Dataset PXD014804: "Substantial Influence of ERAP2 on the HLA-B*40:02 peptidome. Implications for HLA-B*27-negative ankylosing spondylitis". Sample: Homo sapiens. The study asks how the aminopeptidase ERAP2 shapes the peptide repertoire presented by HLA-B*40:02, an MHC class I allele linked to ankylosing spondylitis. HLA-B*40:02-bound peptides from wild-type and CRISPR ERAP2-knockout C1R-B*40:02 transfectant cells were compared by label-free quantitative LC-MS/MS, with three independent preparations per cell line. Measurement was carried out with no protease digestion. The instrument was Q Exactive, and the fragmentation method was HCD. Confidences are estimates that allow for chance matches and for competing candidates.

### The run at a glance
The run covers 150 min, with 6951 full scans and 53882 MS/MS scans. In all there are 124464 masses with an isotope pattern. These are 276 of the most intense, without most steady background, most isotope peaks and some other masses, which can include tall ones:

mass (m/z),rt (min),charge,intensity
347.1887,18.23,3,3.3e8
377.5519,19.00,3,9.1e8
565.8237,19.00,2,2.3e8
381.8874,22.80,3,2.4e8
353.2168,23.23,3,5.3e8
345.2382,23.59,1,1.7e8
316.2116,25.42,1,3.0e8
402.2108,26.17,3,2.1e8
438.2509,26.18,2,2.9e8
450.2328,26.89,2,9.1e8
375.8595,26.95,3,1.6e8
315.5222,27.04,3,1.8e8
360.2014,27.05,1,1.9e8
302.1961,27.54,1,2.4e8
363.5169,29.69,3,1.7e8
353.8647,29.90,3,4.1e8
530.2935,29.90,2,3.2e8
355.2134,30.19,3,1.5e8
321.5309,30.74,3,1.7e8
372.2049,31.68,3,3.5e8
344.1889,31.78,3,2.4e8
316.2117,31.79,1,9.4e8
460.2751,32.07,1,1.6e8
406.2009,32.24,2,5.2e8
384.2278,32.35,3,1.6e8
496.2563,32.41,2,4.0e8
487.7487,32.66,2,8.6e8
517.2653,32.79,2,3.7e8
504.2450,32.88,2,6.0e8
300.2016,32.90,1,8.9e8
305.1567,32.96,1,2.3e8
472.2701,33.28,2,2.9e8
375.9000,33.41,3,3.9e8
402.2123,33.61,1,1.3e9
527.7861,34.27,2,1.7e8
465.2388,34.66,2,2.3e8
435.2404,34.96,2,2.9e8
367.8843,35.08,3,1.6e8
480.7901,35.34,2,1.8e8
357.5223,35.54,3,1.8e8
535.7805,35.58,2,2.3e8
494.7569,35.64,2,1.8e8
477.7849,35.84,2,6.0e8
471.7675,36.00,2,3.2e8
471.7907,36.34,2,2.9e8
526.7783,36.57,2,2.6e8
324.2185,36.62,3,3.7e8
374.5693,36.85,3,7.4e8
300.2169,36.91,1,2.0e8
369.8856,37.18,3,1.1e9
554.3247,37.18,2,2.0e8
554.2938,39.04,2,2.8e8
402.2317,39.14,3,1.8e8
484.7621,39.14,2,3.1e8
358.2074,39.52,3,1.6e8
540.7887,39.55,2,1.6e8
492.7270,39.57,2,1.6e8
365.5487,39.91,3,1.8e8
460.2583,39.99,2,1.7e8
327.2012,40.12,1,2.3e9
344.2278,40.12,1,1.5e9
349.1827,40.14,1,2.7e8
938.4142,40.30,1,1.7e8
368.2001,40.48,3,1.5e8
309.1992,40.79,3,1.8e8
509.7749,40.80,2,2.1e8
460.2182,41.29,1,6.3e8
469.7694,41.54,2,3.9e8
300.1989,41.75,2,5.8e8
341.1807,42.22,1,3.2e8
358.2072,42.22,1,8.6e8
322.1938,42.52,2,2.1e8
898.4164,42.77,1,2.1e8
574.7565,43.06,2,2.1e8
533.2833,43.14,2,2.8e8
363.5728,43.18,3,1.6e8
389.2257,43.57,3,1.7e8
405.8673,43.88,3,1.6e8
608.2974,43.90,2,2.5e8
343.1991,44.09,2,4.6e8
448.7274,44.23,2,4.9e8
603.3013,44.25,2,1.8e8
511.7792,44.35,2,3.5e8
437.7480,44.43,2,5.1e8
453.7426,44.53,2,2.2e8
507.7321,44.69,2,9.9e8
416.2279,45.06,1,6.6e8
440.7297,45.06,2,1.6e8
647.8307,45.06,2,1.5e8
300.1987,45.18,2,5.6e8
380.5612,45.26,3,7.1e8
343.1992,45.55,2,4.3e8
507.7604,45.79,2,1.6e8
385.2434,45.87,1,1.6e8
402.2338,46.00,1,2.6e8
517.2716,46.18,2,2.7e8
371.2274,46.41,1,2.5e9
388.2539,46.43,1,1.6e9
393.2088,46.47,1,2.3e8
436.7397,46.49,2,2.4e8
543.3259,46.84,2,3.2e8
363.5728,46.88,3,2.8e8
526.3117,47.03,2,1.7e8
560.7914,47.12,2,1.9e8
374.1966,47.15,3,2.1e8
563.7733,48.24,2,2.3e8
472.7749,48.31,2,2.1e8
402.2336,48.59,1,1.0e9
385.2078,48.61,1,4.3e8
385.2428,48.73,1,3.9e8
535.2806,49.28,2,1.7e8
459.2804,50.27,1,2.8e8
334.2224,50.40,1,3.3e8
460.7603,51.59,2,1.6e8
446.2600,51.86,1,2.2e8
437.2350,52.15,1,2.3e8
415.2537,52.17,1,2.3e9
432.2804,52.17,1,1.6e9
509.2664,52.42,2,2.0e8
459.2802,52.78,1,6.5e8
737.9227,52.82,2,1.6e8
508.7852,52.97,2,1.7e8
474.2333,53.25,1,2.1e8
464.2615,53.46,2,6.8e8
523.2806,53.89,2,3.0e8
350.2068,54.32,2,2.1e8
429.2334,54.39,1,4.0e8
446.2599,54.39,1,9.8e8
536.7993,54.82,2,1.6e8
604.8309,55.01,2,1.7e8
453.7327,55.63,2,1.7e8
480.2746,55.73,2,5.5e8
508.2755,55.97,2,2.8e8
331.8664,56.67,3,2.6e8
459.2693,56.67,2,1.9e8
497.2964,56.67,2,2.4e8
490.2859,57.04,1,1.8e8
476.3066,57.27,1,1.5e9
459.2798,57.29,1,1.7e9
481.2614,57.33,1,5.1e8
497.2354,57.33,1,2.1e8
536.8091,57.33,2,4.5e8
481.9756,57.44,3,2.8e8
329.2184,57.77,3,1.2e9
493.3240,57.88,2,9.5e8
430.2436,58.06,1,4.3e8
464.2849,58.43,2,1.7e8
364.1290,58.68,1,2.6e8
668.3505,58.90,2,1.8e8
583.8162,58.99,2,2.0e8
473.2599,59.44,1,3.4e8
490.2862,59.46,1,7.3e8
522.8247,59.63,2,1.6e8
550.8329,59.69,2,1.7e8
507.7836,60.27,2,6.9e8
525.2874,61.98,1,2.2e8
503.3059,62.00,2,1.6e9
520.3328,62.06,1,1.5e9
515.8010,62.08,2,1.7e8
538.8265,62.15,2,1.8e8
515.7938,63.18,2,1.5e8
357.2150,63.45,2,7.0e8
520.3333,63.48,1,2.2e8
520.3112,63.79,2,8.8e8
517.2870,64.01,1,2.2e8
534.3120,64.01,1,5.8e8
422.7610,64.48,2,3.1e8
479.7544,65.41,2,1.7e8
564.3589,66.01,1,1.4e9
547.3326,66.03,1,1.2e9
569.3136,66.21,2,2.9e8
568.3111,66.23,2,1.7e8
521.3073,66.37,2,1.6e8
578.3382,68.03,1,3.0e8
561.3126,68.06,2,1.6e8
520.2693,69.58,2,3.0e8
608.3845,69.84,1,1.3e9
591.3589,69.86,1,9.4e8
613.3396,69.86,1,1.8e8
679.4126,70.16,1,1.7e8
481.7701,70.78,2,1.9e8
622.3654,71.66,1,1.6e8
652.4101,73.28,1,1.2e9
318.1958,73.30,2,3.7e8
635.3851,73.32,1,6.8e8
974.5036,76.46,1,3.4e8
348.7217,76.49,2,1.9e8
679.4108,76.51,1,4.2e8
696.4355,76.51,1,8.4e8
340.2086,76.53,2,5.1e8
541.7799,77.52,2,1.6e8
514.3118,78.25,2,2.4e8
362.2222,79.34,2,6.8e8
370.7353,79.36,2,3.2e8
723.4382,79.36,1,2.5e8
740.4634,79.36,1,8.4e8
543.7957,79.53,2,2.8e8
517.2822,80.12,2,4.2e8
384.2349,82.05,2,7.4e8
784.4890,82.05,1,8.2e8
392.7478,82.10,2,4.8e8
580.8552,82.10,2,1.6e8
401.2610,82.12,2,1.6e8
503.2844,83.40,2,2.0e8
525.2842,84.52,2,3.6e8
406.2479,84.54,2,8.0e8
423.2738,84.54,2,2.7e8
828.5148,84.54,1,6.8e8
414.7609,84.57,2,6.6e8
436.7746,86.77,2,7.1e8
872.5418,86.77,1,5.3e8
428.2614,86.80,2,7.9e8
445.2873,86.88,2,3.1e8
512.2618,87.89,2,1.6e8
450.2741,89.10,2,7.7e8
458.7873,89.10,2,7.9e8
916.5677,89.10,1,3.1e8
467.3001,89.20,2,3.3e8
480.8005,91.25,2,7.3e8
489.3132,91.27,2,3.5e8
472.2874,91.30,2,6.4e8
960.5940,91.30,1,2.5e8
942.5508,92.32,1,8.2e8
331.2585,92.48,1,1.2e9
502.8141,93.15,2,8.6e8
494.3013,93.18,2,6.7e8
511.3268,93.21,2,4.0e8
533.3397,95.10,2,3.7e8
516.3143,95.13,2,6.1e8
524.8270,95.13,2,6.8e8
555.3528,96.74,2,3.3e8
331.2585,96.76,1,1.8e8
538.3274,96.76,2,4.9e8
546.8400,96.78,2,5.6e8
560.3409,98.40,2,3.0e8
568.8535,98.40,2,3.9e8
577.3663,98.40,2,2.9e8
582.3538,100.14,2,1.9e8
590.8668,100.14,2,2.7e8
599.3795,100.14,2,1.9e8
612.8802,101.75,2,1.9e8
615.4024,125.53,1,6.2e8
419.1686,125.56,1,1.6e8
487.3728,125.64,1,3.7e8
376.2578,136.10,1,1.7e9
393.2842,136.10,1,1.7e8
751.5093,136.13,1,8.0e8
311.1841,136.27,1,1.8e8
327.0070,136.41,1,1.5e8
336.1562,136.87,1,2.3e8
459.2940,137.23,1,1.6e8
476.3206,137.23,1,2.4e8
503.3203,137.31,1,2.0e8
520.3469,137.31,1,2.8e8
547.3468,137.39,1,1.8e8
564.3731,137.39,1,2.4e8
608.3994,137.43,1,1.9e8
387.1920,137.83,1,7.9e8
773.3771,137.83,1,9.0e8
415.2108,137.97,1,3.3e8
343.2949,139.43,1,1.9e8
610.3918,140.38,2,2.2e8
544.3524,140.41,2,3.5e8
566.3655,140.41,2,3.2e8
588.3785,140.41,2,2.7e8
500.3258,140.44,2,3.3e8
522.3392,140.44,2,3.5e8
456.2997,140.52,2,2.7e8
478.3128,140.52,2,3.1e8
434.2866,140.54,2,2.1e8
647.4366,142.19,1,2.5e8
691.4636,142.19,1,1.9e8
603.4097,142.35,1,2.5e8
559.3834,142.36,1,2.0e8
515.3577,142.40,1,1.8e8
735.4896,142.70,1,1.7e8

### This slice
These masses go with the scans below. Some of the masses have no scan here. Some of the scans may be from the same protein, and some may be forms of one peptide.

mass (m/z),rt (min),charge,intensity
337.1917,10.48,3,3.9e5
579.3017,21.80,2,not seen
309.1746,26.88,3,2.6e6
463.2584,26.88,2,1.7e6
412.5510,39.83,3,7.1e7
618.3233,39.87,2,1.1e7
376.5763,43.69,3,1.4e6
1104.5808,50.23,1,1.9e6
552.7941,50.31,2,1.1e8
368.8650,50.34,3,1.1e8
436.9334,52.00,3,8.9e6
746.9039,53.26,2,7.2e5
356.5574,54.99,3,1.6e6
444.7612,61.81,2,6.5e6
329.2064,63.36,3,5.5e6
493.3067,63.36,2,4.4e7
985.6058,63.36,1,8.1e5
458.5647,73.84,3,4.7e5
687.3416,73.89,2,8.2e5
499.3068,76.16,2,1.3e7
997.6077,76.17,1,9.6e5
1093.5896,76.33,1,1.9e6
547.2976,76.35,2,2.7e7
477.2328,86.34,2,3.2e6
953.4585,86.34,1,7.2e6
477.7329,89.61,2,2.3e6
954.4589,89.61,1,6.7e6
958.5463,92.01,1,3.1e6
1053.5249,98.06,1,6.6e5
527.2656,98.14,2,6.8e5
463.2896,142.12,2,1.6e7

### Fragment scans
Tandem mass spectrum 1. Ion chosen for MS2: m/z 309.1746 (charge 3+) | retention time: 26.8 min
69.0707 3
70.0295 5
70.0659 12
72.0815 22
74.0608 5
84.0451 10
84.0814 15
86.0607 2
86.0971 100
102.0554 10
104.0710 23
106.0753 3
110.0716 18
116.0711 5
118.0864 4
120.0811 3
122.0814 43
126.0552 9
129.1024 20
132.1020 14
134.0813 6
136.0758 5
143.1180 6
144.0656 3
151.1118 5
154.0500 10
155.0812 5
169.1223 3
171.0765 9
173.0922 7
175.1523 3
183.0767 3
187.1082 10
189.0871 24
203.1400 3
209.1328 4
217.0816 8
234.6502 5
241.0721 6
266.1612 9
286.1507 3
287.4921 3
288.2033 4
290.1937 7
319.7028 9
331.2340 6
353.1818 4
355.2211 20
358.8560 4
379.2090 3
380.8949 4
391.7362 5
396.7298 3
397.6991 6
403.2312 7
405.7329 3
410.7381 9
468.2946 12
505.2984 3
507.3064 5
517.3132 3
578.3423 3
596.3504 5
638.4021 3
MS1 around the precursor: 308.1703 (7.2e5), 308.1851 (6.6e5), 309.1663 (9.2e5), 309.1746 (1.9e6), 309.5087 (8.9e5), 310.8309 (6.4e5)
ID: SEAGIHKAL
Estimated confidence: 99%
Explained peaks: {"132.1020": "y1", "203.1400": "y2", "331.2340": "y3", "468.2946": "y4", "234.6502": "y4^2", "638.4021": "y6", "319.7028": "y6^2", "355.2211": "y7^2", "217.0816": "b2", "410.7381": "y8-18^2", "189.0871": "a2", "379.2090": "internal AGIH", "84.0451": "immonium E-18", "84.0814": "immonium K-17", "86.0971": "immonium L/I", "102.0554": "immonium E", "110.0716": "immonium H"}

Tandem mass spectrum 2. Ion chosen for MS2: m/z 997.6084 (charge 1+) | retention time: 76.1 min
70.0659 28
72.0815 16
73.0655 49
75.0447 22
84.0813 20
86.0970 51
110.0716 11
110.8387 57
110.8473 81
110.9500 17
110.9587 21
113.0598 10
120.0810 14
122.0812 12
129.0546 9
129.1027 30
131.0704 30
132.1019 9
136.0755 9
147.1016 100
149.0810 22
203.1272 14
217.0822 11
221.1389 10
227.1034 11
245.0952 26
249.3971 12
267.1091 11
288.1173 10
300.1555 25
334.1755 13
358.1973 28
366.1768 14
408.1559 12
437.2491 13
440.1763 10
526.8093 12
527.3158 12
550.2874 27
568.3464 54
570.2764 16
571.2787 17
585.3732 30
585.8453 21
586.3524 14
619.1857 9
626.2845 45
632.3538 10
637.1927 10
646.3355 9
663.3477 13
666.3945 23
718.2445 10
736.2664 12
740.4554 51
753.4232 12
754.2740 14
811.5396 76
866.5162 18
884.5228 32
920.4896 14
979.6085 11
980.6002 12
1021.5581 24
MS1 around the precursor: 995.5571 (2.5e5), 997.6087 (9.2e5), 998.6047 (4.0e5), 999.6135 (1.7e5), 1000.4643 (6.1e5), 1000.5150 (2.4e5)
ID: GEIIPRSIL
Estimated confidence: 98%
Explained peaks: {"132.1019": "y1", "585.3732": "y5", "811.5396": "y7", "300.1555": "b3", "666.3945": "b6", "753.4232": "b7", "866.5162": "b8", "568.3464": "y5-17", "70.0659": "immonium P", "86.0970": "immonium L/I"}

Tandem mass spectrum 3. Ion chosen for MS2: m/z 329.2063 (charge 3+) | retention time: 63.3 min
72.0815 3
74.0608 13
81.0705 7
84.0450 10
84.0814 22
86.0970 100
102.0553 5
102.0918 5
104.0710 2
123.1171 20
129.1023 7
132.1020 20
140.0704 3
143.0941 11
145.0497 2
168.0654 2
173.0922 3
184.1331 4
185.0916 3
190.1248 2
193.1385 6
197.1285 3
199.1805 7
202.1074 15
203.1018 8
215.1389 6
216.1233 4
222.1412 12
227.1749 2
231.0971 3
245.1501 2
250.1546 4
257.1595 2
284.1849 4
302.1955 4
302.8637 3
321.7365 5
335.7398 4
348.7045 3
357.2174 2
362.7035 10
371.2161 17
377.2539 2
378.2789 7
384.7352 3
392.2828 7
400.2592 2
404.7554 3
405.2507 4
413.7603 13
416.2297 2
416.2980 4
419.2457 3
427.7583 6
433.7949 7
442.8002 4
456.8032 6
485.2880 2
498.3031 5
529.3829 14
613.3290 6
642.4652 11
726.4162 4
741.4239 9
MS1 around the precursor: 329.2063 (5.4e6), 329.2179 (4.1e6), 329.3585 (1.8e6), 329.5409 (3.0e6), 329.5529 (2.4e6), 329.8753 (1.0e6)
ID: KDLRVELL
Estimated confidence: 90%
Explained peaks: {"132.1020": "y1", "357.2174": "b3", "257.1595": "b4^2", "741.4239": "b6", "371.2161": "b6^2", "427.7583": "b7^2", "227.1749": "y2-18", "362.7035": "b6-17^2", "419.2457": "b7-17^2", "498.3031": "internal LRVE", "72.0815": "immonium V", "84.0450": "immonium E-18", "84.0814": "immonium K-17", "86.0970": "immonium L/I", "102.0553": "immonium E"}

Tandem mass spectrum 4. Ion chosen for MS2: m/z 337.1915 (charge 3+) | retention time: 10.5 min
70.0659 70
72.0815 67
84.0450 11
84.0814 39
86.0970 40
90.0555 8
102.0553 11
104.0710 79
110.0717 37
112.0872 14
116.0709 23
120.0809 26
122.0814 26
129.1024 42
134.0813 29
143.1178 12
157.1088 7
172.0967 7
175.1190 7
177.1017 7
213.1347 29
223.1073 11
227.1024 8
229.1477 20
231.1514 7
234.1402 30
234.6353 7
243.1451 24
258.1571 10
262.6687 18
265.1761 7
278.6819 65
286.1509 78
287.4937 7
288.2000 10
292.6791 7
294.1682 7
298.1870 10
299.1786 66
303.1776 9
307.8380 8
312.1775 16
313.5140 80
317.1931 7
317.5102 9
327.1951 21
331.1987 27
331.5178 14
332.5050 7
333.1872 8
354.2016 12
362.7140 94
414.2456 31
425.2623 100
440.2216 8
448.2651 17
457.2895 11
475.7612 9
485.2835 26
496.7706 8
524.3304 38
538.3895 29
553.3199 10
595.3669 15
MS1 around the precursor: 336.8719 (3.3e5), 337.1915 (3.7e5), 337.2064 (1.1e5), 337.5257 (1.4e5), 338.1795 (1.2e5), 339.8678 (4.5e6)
ID: no confident match
Seems to contain ions of: REKAVHRL (3+), giving b2 286.1509, b3 414.2456, y3 425.2623, b4 485.2835, y4 524.3304, y5 595.3669

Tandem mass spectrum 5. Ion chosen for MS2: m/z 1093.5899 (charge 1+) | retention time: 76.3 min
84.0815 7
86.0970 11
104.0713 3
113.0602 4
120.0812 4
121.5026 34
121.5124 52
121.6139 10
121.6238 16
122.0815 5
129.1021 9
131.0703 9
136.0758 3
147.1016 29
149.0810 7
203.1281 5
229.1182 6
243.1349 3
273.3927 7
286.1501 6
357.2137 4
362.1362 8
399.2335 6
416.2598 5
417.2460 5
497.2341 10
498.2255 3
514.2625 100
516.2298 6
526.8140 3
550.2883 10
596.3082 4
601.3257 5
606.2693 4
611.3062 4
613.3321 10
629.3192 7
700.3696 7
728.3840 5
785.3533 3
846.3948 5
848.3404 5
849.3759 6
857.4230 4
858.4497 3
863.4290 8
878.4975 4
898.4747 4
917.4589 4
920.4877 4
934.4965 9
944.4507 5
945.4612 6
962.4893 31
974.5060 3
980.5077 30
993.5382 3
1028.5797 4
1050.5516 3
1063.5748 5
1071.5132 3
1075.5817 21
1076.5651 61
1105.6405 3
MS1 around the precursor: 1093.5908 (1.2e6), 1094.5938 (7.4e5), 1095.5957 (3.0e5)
ID: RELDVSYVL
Estimated confidence: 98%
Explained peaks: {"286.1501": "b2", "399.2335": "b3", "514.2625": "b4", "613.3321": "b5", "700.3696": "b6", "863.4290": "b7", "962.4893": "b8", "497.2341": "b4-17", "596.3082": "b5-17", "846.3948": "b7-17", "945.4612": "b8-17", "934.4965": "a8", "1075.5817": "prec-18", "1076.5651": "prec-17", "229.1182": "internal LD", "243.1349": "internal EL", "86.0970": "immonium L/I", "136.0758": "immonium Y"}

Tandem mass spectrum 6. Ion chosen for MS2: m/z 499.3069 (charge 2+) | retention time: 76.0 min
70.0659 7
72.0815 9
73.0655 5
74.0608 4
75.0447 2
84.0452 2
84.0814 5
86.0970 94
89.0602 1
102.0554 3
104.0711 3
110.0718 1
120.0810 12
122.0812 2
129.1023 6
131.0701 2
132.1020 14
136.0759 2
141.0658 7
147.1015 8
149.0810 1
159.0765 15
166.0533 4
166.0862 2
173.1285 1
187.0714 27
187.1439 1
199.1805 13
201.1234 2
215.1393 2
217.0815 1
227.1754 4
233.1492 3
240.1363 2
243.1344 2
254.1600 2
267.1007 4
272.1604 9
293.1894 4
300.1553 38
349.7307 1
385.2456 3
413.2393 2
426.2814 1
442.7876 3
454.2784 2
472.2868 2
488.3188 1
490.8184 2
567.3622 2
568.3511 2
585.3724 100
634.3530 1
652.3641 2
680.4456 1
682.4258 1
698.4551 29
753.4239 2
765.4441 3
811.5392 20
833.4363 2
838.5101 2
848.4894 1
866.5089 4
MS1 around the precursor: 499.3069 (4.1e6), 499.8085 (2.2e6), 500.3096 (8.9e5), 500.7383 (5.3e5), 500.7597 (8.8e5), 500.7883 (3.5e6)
The same neutral mass as scan 2, in a different charge state and at about the same time. Shared peaks include scan 2's b3, b7, b8, y1, y5 and y7.
ID: GEIIPRSIL
Estimated confidence: 99%
Explained peaks: {"132.1020": "y1", "488.3188": "y4", "585.3724": "y5", "293.1894": "y5^2", "698.4551": "y6", "349.7307": "y6^2", "811.5392": "y7", "187.0714": "b2", "300.1553": "b3", "413.2393": "b4", "753.4239": "b7", "866.5089": "b8", "227.1754": "y2-18", "567.3622": "y5-18", "680.4456": "y6-18", "159.0765": "a2", "272.1604": "a3", "385.2456": "a4", "838.5101": "a8", "173.1285": "internal SI-28", "201.1234": "internal SI", "215.1393": "internal EI-28", "243.1344": "internal EI", "254.1600": "internal PR", "454.2784": "internal IPRS", "70.0659": "immonium P", "84.0452": "immonium E-18", "86.0970": "immonium L/I", "102.0554": "immonium E"}

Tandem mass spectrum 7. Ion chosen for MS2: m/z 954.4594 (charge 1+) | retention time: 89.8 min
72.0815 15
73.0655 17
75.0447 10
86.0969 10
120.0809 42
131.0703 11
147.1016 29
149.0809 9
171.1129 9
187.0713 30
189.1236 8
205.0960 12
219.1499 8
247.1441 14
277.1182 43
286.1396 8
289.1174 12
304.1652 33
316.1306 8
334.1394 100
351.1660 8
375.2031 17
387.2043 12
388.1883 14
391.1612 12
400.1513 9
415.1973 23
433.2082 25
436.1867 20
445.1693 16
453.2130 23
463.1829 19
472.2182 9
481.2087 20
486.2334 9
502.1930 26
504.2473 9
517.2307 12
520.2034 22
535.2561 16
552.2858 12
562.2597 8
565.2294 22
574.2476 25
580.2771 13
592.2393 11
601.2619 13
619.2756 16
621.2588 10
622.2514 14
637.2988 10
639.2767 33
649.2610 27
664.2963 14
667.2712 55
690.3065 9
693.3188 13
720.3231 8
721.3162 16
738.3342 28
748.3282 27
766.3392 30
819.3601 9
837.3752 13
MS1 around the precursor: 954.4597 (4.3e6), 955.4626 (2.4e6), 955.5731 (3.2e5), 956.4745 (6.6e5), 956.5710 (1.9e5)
ID: GEFEGFVAV
Estimated confidence: 99%
Explained peaks: {"189.1236": "y2", "187.0713": "b2", "334.1394": "b3", "463.1829": "b4", "520.2034": "b5", "667.2712": "b6", "766.3392": "b7", "837.3752": "b8", "171.1129": "y2-18", "445.1693": "b4-18", "502.1930": "b5-18", "649.2610": "b6-18", "748.3282": "b7-18", "819.3601": "b8-18", "639.2767": "a6", "304.1652": "internal GFV", "375.2031": "internal GFVA", "433.2082": "internal EGFV", "481.2087": "internal FEGF", "72.0815": "immonium V", "120.0809": "immonium F"}

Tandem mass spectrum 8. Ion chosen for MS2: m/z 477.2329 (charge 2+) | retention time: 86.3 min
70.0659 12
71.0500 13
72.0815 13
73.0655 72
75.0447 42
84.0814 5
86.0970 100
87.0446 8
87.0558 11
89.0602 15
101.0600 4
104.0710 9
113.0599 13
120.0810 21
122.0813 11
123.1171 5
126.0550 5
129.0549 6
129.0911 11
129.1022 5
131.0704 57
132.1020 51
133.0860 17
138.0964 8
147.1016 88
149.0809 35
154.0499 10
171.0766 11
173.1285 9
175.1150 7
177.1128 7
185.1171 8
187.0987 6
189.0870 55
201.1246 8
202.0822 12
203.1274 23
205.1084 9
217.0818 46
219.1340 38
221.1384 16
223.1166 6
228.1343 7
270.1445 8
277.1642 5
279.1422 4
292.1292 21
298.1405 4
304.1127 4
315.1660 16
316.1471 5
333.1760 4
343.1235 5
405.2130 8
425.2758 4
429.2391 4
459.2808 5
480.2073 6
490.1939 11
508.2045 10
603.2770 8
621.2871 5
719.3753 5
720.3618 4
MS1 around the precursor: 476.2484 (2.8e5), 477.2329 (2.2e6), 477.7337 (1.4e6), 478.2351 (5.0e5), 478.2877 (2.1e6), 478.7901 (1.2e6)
ID: SESGFLNSL
Estimated confidence: 99%
Explained peaks: {"132.1020": "y1", "219.1340": "y2", "333.1760": "y3", "217.0818": "b2", "304.1127": "b3", "508.2045": "b5", "621.2871": "b6", "201.1246": "y2-18", "315.1660": "y3-18", "316.1471": "y3-17", "429.2391": "y4-17", "719.3753": "y7-18", "720.3618": "y7-17", "343.1235": "b4-18", "490.1939": "b5-18", "603.2770": "b6-18", "189.0870": "a2", "480.2073": "a5", "292.1292": "internal SGF", "405.2130": "internal SGFL", "86.0970": "immonium L/I", "87.0558": "immonium N", "120.0810": "immonium F"}

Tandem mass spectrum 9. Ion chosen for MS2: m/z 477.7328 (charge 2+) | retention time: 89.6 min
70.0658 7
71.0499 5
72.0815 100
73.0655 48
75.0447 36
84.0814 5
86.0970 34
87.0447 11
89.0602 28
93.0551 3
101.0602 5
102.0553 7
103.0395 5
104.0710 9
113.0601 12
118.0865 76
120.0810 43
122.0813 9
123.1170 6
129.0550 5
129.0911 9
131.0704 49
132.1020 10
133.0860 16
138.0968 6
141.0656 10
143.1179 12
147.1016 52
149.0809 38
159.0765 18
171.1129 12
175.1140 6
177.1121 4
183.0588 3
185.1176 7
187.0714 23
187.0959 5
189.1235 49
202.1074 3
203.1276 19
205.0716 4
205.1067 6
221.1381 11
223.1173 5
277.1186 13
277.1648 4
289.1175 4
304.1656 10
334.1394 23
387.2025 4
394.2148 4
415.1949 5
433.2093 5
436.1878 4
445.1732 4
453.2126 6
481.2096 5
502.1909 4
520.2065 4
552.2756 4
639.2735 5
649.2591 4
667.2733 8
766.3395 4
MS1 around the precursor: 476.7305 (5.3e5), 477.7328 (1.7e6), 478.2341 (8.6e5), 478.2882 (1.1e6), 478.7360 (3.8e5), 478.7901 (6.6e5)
The same neutral mass as scan 7, in a different charge state and at about the same time. Shared peaks include scan 7's b2, b3, b5, b6, b7 and y2.
ID: GEFEGFVAV
Estimated confidence: 99%
Explained peaks: {"118.0865": "y1", "189.1235": "y2", "187.0714": "b2", "334.1394": "b3", "520.2065": "b5", "667.2733": "b6", "766.3395": "b7", "171.1129": "y2-18", "445.1732": "b4-18", "502.1909": "b5-18", "649.2591": "b6-18", "159.0765": "a2", "639.2735": "a6", "304.1656": "internal GFV", "433.2093": "internal EGFV", "481.2096": "internal FEGF", "72.0815": "immonium V", "102.0553": "immonium E", "120.0810": "immonium F"}

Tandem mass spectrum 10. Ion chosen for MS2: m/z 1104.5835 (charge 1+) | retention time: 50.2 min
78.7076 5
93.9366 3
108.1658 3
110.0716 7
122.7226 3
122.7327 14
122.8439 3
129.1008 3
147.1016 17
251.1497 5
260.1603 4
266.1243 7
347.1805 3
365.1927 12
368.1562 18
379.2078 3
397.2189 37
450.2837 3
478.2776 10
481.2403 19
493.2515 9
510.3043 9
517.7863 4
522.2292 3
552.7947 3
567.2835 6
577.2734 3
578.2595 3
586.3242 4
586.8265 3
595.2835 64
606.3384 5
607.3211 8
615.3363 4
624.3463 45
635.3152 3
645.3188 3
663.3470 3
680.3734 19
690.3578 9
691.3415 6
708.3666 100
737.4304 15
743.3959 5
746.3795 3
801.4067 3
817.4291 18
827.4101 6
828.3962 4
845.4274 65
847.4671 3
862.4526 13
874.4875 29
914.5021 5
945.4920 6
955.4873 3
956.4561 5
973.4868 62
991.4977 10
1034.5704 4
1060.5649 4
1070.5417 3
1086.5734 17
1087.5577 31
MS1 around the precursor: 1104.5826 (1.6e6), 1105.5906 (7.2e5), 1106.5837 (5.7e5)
ID: TEHINIHQL
Estimated confidence: 99%
Explained peaks: {"260.1603": "y2", "397.2189": "y3", "510.3043": "y4", "624.3463": "y5", "737.4304": "y6", "874.4875": "y7", "368.1562": "b3", "481.2403": "b4", "595.2835": "b5", "708.3666": "b6", "845.4274": "b7", "973.4868": "b8", "379.2078": "y3-18", "607.3211": "y5-17", "577.2734": "b5-18", "578.2595": "b5-17", "690.3578": "b6-18", "691.3415": "b6-17", "827.4101": "b7-18", "828.3962": "b7-17", "956.4561": "b8-17", "680.3734": "a6", "817.4291": "a7", "945.4920": "a8", "1086.5734": "prec-18", "1087.5577": "prec-17", "251.1497": "internal HI", "266.1243": "internal HQ", "365.1927": "internal HIN", "478.2776": "internal HINI", "493.2515": "internal NIHQ", "110.0716": "immonium H"}

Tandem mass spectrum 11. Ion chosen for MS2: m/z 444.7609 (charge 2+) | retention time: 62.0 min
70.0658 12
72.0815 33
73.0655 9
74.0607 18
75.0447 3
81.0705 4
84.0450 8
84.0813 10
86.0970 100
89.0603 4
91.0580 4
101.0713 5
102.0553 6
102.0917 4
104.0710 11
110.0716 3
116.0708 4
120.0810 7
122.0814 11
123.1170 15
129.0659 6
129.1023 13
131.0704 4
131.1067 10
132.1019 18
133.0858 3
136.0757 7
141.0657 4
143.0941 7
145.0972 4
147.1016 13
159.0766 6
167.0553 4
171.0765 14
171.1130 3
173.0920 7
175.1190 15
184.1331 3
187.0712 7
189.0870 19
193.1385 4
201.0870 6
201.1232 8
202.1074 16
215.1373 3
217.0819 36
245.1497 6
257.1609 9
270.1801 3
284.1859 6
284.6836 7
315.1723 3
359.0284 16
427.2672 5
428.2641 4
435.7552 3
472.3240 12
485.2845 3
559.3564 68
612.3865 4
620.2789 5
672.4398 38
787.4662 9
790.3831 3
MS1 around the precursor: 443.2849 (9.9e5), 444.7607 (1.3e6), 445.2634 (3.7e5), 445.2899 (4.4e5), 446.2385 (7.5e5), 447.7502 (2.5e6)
ID: TDISARIL
Estimated confidence: 95%
Explained peaks: {"132.1019": "y1", "472.3240": "y4", "559.3564": "y5", "672.4398": "y6", "787.4662": "y7", "217.0819": "b2", "74.0607": "a1", "189.0870": "a2", "435.7552": "prec-18^2", "141.0657": "internal SA-18", "159.0766": "internal SA", "201.1232": "internal IS", "428.2641": "internal ISAR", "86.0970": "immonium L/I"}

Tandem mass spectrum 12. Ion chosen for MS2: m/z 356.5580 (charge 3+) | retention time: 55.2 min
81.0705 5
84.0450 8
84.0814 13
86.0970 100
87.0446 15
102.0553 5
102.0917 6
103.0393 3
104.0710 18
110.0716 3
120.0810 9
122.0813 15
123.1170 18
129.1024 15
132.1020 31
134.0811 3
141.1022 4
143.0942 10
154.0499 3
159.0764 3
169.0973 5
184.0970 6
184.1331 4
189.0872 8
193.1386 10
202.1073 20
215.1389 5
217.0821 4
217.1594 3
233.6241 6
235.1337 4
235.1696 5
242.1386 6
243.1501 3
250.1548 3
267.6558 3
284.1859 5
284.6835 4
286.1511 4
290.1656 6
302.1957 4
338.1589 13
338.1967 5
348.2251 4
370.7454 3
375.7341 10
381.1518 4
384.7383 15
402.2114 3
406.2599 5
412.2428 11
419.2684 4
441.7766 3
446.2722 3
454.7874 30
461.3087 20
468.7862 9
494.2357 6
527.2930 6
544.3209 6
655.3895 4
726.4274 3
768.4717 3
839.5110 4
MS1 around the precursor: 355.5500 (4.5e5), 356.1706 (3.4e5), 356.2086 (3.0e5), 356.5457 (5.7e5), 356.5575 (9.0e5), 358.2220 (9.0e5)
ID: RELQKLPAL
Estimated confidence: 80%
Explained peaks: {"132.1020": "y1", "286.1511": "b2", "527.2930": "b4", "655.3895": "b5", "768.4717": "b6", "384.7383": "b6^2", "468.7862": "b8^2", "375.7341": "b6-18^2", "84.0450": "immonium E-18", "84.0814": "immonium K-17", "86.0970": "immonium L/I", "102.0553": "immonium E"}

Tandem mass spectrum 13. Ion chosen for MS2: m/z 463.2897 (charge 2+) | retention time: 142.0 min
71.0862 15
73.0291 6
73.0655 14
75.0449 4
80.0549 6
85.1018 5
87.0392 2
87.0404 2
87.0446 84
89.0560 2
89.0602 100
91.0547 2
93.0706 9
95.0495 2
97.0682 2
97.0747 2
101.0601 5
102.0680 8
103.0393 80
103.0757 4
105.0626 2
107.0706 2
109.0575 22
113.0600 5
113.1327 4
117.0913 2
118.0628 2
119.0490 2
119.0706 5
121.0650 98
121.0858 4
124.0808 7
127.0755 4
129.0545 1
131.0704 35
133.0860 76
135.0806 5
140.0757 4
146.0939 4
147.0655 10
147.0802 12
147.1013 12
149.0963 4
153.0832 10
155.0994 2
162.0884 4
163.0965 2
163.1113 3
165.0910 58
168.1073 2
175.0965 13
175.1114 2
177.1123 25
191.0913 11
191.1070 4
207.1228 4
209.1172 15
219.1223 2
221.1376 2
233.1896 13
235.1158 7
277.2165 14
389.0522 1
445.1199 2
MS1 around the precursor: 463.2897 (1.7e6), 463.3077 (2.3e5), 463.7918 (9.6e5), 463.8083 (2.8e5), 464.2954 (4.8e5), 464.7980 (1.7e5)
ID: no reliable match

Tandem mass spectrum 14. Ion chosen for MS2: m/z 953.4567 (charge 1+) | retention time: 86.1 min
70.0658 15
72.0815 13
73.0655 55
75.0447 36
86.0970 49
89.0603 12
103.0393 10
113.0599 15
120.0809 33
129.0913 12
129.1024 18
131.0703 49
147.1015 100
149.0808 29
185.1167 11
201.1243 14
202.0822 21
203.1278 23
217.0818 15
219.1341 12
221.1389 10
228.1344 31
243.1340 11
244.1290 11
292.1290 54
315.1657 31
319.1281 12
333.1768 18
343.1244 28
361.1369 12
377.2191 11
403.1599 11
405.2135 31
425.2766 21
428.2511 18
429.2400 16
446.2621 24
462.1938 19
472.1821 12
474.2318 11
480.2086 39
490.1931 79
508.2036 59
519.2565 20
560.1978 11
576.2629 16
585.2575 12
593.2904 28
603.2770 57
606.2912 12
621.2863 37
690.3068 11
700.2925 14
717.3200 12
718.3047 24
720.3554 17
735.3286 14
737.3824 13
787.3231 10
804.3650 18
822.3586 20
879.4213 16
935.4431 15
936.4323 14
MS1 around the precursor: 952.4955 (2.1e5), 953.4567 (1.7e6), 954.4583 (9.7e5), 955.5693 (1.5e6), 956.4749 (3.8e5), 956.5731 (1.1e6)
Same neutral mass as scan 8, in a different charge state and at about the same time. Recurring here: scan 8's b2, b5, b6, y2 and y3.
ID: SESGFLNSL
Estimated confidence: 98%
Explained peaks: {"219.1341": "y2", "333.1768": "y3", "446.2621": "y4", "737.3824": "y7", "217.0818": "b2", "361.1369": "b4", "508.2036": "b5", "621.2863": "b6", "735.3286": "b7", "822.3586": "b8", "201.1243": "y2-18", "315.1657": "y3-18", "428.2511": "y4-18", "720.3554": "y7-17", "343.1244": "b4-18", "490.1931": "b5-18", "603.2770": "b6-18", "717.3200": "b7-18", "718.3047": "b7-17", "480.2086": "a5", "593.2904": "a6", "935.4431": "prec-18", "936.4323": "prec-17", "202.0822": "internal NS", "228.1344": "internal LN", "292.1290": "internal SGF", "405.2135": "internal SGFL", "86.0970": "immonium L/I", "120.0809": "immonium F"}

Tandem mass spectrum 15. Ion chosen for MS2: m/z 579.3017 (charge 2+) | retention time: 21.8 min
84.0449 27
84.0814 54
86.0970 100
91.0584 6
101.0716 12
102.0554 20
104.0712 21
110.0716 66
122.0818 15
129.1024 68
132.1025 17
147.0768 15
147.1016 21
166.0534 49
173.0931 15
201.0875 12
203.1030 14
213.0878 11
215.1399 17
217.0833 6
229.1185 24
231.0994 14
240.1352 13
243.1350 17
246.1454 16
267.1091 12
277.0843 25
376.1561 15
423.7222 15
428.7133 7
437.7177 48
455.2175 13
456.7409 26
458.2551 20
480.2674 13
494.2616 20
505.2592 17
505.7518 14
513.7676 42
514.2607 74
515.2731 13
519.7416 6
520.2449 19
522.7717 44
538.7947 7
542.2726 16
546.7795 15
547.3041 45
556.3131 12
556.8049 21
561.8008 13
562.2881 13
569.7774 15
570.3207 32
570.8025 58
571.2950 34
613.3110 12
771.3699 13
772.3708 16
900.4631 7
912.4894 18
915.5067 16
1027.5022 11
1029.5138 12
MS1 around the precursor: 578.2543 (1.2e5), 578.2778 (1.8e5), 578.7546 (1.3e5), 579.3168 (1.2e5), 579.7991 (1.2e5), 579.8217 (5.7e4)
ID: KEKM[Oxidation]IHENL
Estimated confidence: 99%
Explained peaks: {"132.1025": "y1", "246.1454": "y2", "772.3708": "y6", "900.4631": "y7", "1029.5138": "y8", "456.7409": "b7^2", "513.7676": "b8^2", "229.1185": "y2-17", "240.1352": "b2-18", "515.2731": "b4-18", "547.3041": "prec-64^2", "570.8025": "prec-17^2", "84.0449": "immonium E-18", "84.0814": "immonium K-17", "86.0970": "immonium L/I", "102.0554": "immonium E", "110.0716": "immonium H"}

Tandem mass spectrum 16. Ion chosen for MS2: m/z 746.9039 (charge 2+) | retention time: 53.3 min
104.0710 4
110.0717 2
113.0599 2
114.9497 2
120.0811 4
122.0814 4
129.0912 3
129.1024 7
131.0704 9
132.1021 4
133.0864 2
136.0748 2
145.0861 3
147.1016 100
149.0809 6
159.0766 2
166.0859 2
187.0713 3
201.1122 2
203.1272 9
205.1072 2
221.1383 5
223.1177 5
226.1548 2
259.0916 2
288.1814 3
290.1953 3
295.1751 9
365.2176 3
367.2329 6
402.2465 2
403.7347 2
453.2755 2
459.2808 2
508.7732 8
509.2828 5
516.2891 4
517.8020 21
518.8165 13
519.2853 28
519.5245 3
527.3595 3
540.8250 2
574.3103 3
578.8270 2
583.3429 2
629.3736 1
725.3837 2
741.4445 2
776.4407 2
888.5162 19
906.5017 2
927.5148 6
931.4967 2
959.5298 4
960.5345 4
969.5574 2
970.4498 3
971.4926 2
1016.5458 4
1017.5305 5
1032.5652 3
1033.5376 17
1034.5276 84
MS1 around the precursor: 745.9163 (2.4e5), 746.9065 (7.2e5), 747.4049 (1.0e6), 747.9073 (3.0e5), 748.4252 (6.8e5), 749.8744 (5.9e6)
ID: no peptide assigned

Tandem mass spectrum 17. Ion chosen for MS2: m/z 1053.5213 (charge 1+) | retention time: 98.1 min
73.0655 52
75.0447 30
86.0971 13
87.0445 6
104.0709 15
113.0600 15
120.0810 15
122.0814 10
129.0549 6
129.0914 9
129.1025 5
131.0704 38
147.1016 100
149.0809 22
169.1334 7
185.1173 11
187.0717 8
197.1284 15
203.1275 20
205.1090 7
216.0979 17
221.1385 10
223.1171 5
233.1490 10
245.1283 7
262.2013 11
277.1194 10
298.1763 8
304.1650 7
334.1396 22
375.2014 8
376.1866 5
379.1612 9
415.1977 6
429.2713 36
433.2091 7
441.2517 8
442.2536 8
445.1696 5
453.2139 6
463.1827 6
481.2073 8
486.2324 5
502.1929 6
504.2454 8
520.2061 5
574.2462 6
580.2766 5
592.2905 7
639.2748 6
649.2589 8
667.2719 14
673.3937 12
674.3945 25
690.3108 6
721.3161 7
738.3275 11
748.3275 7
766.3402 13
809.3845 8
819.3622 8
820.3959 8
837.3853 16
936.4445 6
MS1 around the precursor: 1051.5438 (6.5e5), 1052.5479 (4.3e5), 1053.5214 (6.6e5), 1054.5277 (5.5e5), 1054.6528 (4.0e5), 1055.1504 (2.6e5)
Compared with scan 7, the neutral mass is about 99.06 Da heavier. Recurring here: that scan's b2, b3, b4, b5, b6, b7 and b8.
ID: GEFEGFVAVV
Estimated confidence: 95%
Explained peaks: {"187.0717": "b2", "334.1396": "b3", "463.1827": "b4", "520.2061": "b5", "667.2719": "b6", "766.3402": "b7", "837.3853": "b8", "936.4445": "b9", "502.1929": "b5-18", "649.2589": "b6-18", "748.3275": "b7-18", "819.3622": "b8-18", "639.2748": "a6", "809.3845": "a8", "120.0810": "immonium F"}

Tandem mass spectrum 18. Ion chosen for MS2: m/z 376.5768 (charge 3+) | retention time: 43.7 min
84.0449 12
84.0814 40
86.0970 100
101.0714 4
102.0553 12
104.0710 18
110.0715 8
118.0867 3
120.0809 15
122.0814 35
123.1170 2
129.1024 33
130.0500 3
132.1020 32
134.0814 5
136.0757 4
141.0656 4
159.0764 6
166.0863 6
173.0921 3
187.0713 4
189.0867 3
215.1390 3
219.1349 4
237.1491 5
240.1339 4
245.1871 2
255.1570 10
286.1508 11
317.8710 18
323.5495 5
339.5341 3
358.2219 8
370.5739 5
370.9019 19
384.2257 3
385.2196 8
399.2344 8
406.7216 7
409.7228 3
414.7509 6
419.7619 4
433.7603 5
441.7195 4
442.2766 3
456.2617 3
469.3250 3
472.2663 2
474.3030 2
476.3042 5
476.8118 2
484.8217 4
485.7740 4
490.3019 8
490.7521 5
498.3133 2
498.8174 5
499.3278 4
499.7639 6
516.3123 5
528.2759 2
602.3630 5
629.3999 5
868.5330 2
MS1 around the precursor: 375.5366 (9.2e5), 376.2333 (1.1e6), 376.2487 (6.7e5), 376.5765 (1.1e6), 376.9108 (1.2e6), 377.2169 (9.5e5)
ID: KEKLERVIL
Estimated confidence: 85%
Explained peaks: {"132.1020": "y1", "245.1871": "y2", "629.3999": "y5", "499.3278": "b4", "442.2766": "b7^2", "498.8174": "b8^2", "240.1339": "b2-18", "384.2257": "b6-17^2", "433.7603": "b7-17^2", "490.3019": "b8-17^2", "370.5739": "prec-18^3", "370.9019": "prec-17^3", "385.2196": "internal ERV", "399.2344": "internal LER", "84.0449": "immonium E-18", "84.0814": "immonium K-17", "86.0970": "immonium L/I", "102.0553": "immonium E"}

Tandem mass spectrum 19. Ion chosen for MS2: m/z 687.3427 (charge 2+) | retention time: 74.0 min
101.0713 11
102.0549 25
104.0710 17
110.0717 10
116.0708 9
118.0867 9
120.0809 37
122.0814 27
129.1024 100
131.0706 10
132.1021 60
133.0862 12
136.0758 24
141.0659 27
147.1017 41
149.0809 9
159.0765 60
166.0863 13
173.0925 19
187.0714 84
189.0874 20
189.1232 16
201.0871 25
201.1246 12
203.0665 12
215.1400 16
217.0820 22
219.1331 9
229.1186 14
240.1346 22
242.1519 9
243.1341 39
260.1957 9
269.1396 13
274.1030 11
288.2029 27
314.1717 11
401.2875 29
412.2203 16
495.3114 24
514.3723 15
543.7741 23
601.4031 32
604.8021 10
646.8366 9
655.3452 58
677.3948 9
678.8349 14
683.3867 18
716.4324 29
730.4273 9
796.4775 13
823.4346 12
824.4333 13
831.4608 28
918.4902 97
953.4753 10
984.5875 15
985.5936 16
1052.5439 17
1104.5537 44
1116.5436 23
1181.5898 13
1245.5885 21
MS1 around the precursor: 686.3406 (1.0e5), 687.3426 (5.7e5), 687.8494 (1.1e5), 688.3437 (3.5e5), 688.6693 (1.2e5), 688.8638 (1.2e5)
ID: KEYEM[Oxidation]LRIEF
Estimated confidence: 90%
Explained peaks: {"166.0863": "y1", "677.3948": "y5", "824.4333": "y6", "953.4753": "y7", "1116.5436": "y8", "1245.5885": "y9", "604.8021": "b9^2", "1052.5439": "y8-64", "1181.5898": "y9-64", "240.1346": "b2-18", "655.3452": "prec-64^2", "678.8349": "prec-17^2", "102.0549": "immonium E", "120.0809": "immonium F", "136.0758": "immonium Y"}

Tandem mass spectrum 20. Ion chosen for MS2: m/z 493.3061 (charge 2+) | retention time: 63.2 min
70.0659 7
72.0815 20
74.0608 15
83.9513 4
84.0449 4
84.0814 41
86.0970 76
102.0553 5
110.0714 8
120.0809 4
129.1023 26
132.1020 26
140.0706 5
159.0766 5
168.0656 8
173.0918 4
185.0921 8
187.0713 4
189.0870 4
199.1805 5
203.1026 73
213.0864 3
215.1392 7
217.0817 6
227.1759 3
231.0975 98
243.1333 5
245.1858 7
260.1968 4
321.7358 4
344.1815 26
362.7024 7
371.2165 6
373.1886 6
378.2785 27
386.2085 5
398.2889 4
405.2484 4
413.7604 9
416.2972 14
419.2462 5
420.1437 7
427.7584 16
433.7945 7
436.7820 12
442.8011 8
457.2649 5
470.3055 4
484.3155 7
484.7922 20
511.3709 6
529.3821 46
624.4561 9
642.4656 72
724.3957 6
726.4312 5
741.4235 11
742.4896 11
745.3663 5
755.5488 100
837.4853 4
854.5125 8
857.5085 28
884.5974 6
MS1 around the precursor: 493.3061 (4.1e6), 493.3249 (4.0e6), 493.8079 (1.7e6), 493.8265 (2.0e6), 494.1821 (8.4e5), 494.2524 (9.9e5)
The same neutral mass as scan 3, at another charge and at about the same time. Shared peaks include that scan's b6, b6^2, b7^2 and y1.
ID: KDLRVELL
Estimated confidence: 95%
Explained peaks: {"132.1020": "y1", "245.1858": "y2", "742.4896": "y6", "857.5085": "y7", "741.4235": "b6", "371.2165": "b6^2", "854.5125": "b7", "427.7584": "b7^2", "227.1759": "y2-18", "724.3957": "b6-17", "362.7024": "b6-17^2", "837.4853": "b7-17", "419.2462": "b7-17^2", "484.7922": "prec-17^2", "72.0815": "immonium V", "84.0449": "immonium E-18", "84.0814": "immonium K-17", "86.0970": "immonium L/I", "102.0553": "immonium E"}
Another precursor seems to contribute: TELLIRKL (2+), giving b2 231.0975, y2 260.1968, b3 344.1815, y3 416.2972, b4 457.2649, y4 529.3821, y5 642.4656, y6 755.5488, y7 884.5974

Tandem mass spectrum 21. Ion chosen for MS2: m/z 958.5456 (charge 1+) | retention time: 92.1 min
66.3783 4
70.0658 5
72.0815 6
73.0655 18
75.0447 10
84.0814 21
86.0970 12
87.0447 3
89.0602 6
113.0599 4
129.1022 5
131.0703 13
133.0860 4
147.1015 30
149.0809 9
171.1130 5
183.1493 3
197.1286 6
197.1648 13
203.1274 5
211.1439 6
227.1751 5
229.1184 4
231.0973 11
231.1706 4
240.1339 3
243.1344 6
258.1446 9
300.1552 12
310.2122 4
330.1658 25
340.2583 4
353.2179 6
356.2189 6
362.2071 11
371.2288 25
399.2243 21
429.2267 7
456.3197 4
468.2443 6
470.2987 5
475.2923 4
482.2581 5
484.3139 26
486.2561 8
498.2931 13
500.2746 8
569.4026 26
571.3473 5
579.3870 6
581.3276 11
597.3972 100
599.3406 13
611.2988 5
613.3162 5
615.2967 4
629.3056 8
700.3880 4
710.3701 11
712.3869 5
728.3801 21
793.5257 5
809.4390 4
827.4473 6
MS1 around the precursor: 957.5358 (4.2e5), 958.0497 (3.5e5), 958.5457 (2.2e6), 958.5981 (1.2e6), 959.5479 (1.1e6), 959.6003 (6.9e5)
ID: TEVVGLEVL
Estimated confidence: 99%
Explained peaks: {"231.1706": "y2", "231.0973": "b2", "330.1658": "b3", "486.2561": "b5", "599.3406": "b6", "728.3801": "b7", "827.4473": "b8", "468.2443": "b5-18", "581.3276": "b6-18", "710.3701": "b7-18", "809.4390": "b8-18", "571.3473": "a6", "700.3880": "a7", "300.1552": "internal GLE", "399.2243": "internal VGLE", "72.0815": "immonium V", "86.0970": "immonium L/I"}
Another precursor seems to contribute: KEILIPVF (1+), giving b2 258.1446, y3 362.2071, b3 371.2288, y4 475.2923, b4 484.3139, b5 597.3972

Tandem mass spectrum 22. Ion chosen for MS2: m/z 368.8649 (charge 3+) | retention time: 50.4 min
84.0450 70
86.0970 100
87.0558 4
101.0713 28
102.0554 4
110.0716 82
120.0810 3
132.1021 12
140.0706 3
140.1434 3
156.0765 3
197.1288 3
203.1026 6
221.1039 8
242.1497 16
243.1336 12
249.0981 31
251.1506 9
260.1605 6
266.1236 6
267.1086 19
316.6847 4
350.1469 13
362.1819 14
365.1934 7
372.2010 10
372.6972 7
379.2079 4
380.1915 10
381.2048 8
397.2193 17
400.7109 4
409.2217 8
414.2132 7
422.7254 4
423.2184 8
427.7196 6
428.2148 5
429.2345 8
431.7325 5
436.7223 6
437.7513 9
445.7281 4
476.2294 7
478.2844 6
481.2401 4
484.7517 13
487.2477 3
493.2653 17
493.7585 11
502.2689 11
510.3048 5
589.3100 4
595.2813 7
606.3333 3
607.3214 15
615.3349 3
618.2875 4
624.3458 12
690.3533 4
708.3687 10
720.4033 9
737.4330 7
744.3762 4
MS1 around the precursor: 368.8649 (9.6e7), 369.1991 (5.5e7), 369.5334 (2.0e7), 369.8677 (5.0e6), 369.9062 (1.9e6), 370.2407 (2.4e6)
Same neutral mass as scan 10, in a different charge state and at about the same time. Recurring here: scan 10's b4, b5, b6, y2, y3, y4, y5 and y6.
ID: TEHINIHQL
Estimated confidence: 99%
Explained peaks: {"132.1021": "y1", "260.1605": "y2", "397.2193": "y3", "510.3048": "y4", "624.3458": "y5", "737.4330": "y6", "437.7513": "y7^2", "502.2689": "y8^2", "481.2401": "b4", "595.2813": "b5", "708.3687": "b6", "423.2184": "b7^2", "487.2477": "b8^2", "242.1497": "y2-18", "243.1336": "y2-17", "379.2079": "y3-18", "380.1915": "y3-17", "607.3214": "y5-17", "720.4033": "y6-17", "429.2345": "y7-17^2", "493.2653": "y8-18^2", "493.7585": "y8-17^2", "350.1469": "b3-18", "690.3533": "b6-18", "414.2132": "b7-18^2", "203.1026": "a2", "249.0981": "internal EH-18", "251.1506": "internal HI", "266.1236": "internal HQ", "267.1086": "internal EH", "365.1934": "internal HIN", "84.0450": "immonium E-18", "86.0970": "immonium L/I", "87.0558": "immonium N", "101.0713": "immonium Q", "102.0554": "immonium E", "110.0716": "immonium H"}

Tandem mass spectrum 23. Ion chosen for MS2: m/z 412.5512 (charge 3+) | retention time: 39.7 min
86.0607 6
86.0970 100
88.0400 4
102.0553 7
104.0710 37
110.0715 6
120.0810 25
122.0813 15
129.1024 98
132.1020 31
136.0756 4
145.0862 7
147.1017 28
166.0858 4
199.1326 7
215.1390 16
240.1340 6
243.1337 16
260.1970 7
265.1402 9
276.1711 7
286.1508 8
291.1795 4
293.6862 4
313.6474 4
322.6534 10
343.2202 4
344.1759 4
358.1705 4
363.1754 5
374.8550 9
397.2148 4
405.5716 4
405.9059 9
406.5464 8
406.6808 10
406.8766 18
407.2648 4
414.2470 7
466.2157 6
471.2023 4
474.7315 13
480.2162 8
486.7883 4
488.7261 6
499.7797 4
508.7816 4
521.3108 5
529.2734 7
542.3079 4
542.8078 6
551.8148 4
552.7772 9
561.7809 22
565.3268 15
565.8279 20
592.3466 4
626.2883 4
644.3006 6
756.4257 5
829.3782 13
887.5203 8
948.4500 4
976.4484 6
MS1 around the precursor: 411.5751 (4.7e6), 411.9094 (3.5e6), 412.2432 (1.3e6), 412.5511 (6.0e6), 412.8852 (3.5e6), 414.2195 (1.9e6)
ID: REKDDANFKL
Estimated confidence: 99%
Explained peaks: {"132.1020": "y1", "260.1970": "y2", "407.2648": "y3", "521.3108": "y4", "592.3466": "y5", "286.1508": "b2", "414.2470": "b3", "529.2734": "b4", "265.1402": "b4^2", "644.3006": "b5", "322.6534": "b5^2", "358.1705": "b6^2", "829.3782": "b7", "976.4484": "b8", "488.7261": "b8^2", "552.7772": "b9^2", "626.2883": "b5-18", "313.6474": "b5-18^2", "406.6808": "b7-17^2", "480.2162": "b8-17^2", "948.4500": "a8", "406.5464": "prec-18^3", "406.8766": "prec-17^3", "276.1711": "internal FK", "86.0970": "immonium L/I", "88.0400": "immonium D", "102.0553": "immonium E", "120.0810": "immonium F"}

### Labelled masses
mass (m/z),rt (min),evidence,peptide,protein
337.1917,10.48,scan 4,unknown,-
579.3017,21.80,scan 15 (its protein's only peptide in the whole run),KEKM[Oxidation]IHENL,NEPRO (rests on one peptide)
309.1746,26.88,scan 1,SEAGIHKAL,IPCEF1 (or a close relative)
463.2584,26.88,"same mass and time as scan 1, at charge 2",SEAGIHKAL,IPCEF1 (or a close relative)
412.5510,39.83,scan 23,REKDDANFKL,RNF40 (or a close relative)
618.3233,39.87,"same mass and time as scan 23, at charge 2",REKDDANFKL,RNF40 (or a close relative)
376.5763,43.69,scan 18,KEKLERVIL,DPP3
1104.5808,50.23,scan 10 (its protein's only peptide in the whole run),TEHINIHQL,HCLS1 (rests on one peptide)
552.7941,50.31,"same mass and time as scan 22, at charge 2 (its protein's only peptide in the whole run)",TEHINIHQL,HCLS1 (rests on one peptide)
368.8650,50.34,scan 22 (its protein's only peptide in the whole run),TEHINIHQL,HCLS1 (rests on one peptide)
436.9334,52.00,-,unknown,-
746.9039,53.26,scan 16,unknown,-
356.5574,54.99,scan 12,RELQKLPAL (uncertain),"PPP2R5D, if the peptide is right"
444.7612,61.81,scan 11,TDISARIL,DDB1
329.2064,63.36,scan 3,KDLRVELL,DDB1
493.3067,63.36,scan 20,KDLRVELL,DDB1
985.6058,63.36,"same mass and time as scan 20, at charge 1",KDLRVELL,DDB1
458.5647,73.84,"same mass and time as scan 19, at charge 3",KEYEM[Oxidation]LRIEF,RNF40 (or a close relative)
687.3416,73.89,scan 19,KEYEM[Oxidation]LRIEF,RNF40 (or a close relative)
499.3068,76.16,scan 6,GEIIPRSIL,DDB1
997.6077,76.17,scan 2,GEIIPRSIL,DDB1
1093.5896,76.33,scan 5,RELDVSYVL,STT3A
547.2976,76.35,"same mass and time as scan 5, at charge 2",RELDVSYVL,STT3A
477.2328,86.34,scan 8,SESGFLNSL,IPCEF1 (or a close relative)
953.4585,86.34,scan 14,SESGFLNSL,IPCEF1 (or a close relative)
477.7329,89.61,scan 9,GEFEGFVAV,DPP3
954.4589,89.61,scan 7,GEFEGFVAV,DPP3
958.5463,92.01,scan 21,TEVVGLEVL,EHBP1L1
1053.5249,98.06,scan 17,GEFEGFVAVV,DPP3
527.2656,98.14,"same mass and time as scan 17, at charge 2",GEFEGFVAVV,DPP3
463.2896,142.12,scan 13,unknown,-

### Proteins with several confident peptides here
- Scans 1, 8 and 14: 2 peptides of Interactor protein for cytohesin exchange factors 1 (IPCEF1, Q8WWN9). These scans cover residues 250-258 and 265-273 of its 437 residues. Each could also come from a close relative.
- Scans 2, 3, 6, 11 and 20: 3 peptides of DNA damage-binding protein 1 (DDB1, Q16531). These scans cover residues 298-305, 562-569 and 584-592 of its 1140 residues.
- Scans 7, 9, 17 and 18: 3 peptides of Dipeptidyl peptidase 3 (DPP3, Q9NY33). These scans cover residues 120-128 and 326-335 of its 737 residues.
- Scans 19 and 23: 2 peptides of E3 ubiquitin-protein ligase BRE1B (RNF40, O75150). These scans cover residues 457-466 and 780-789 of its 1001 residues. Each could also come from a close relative.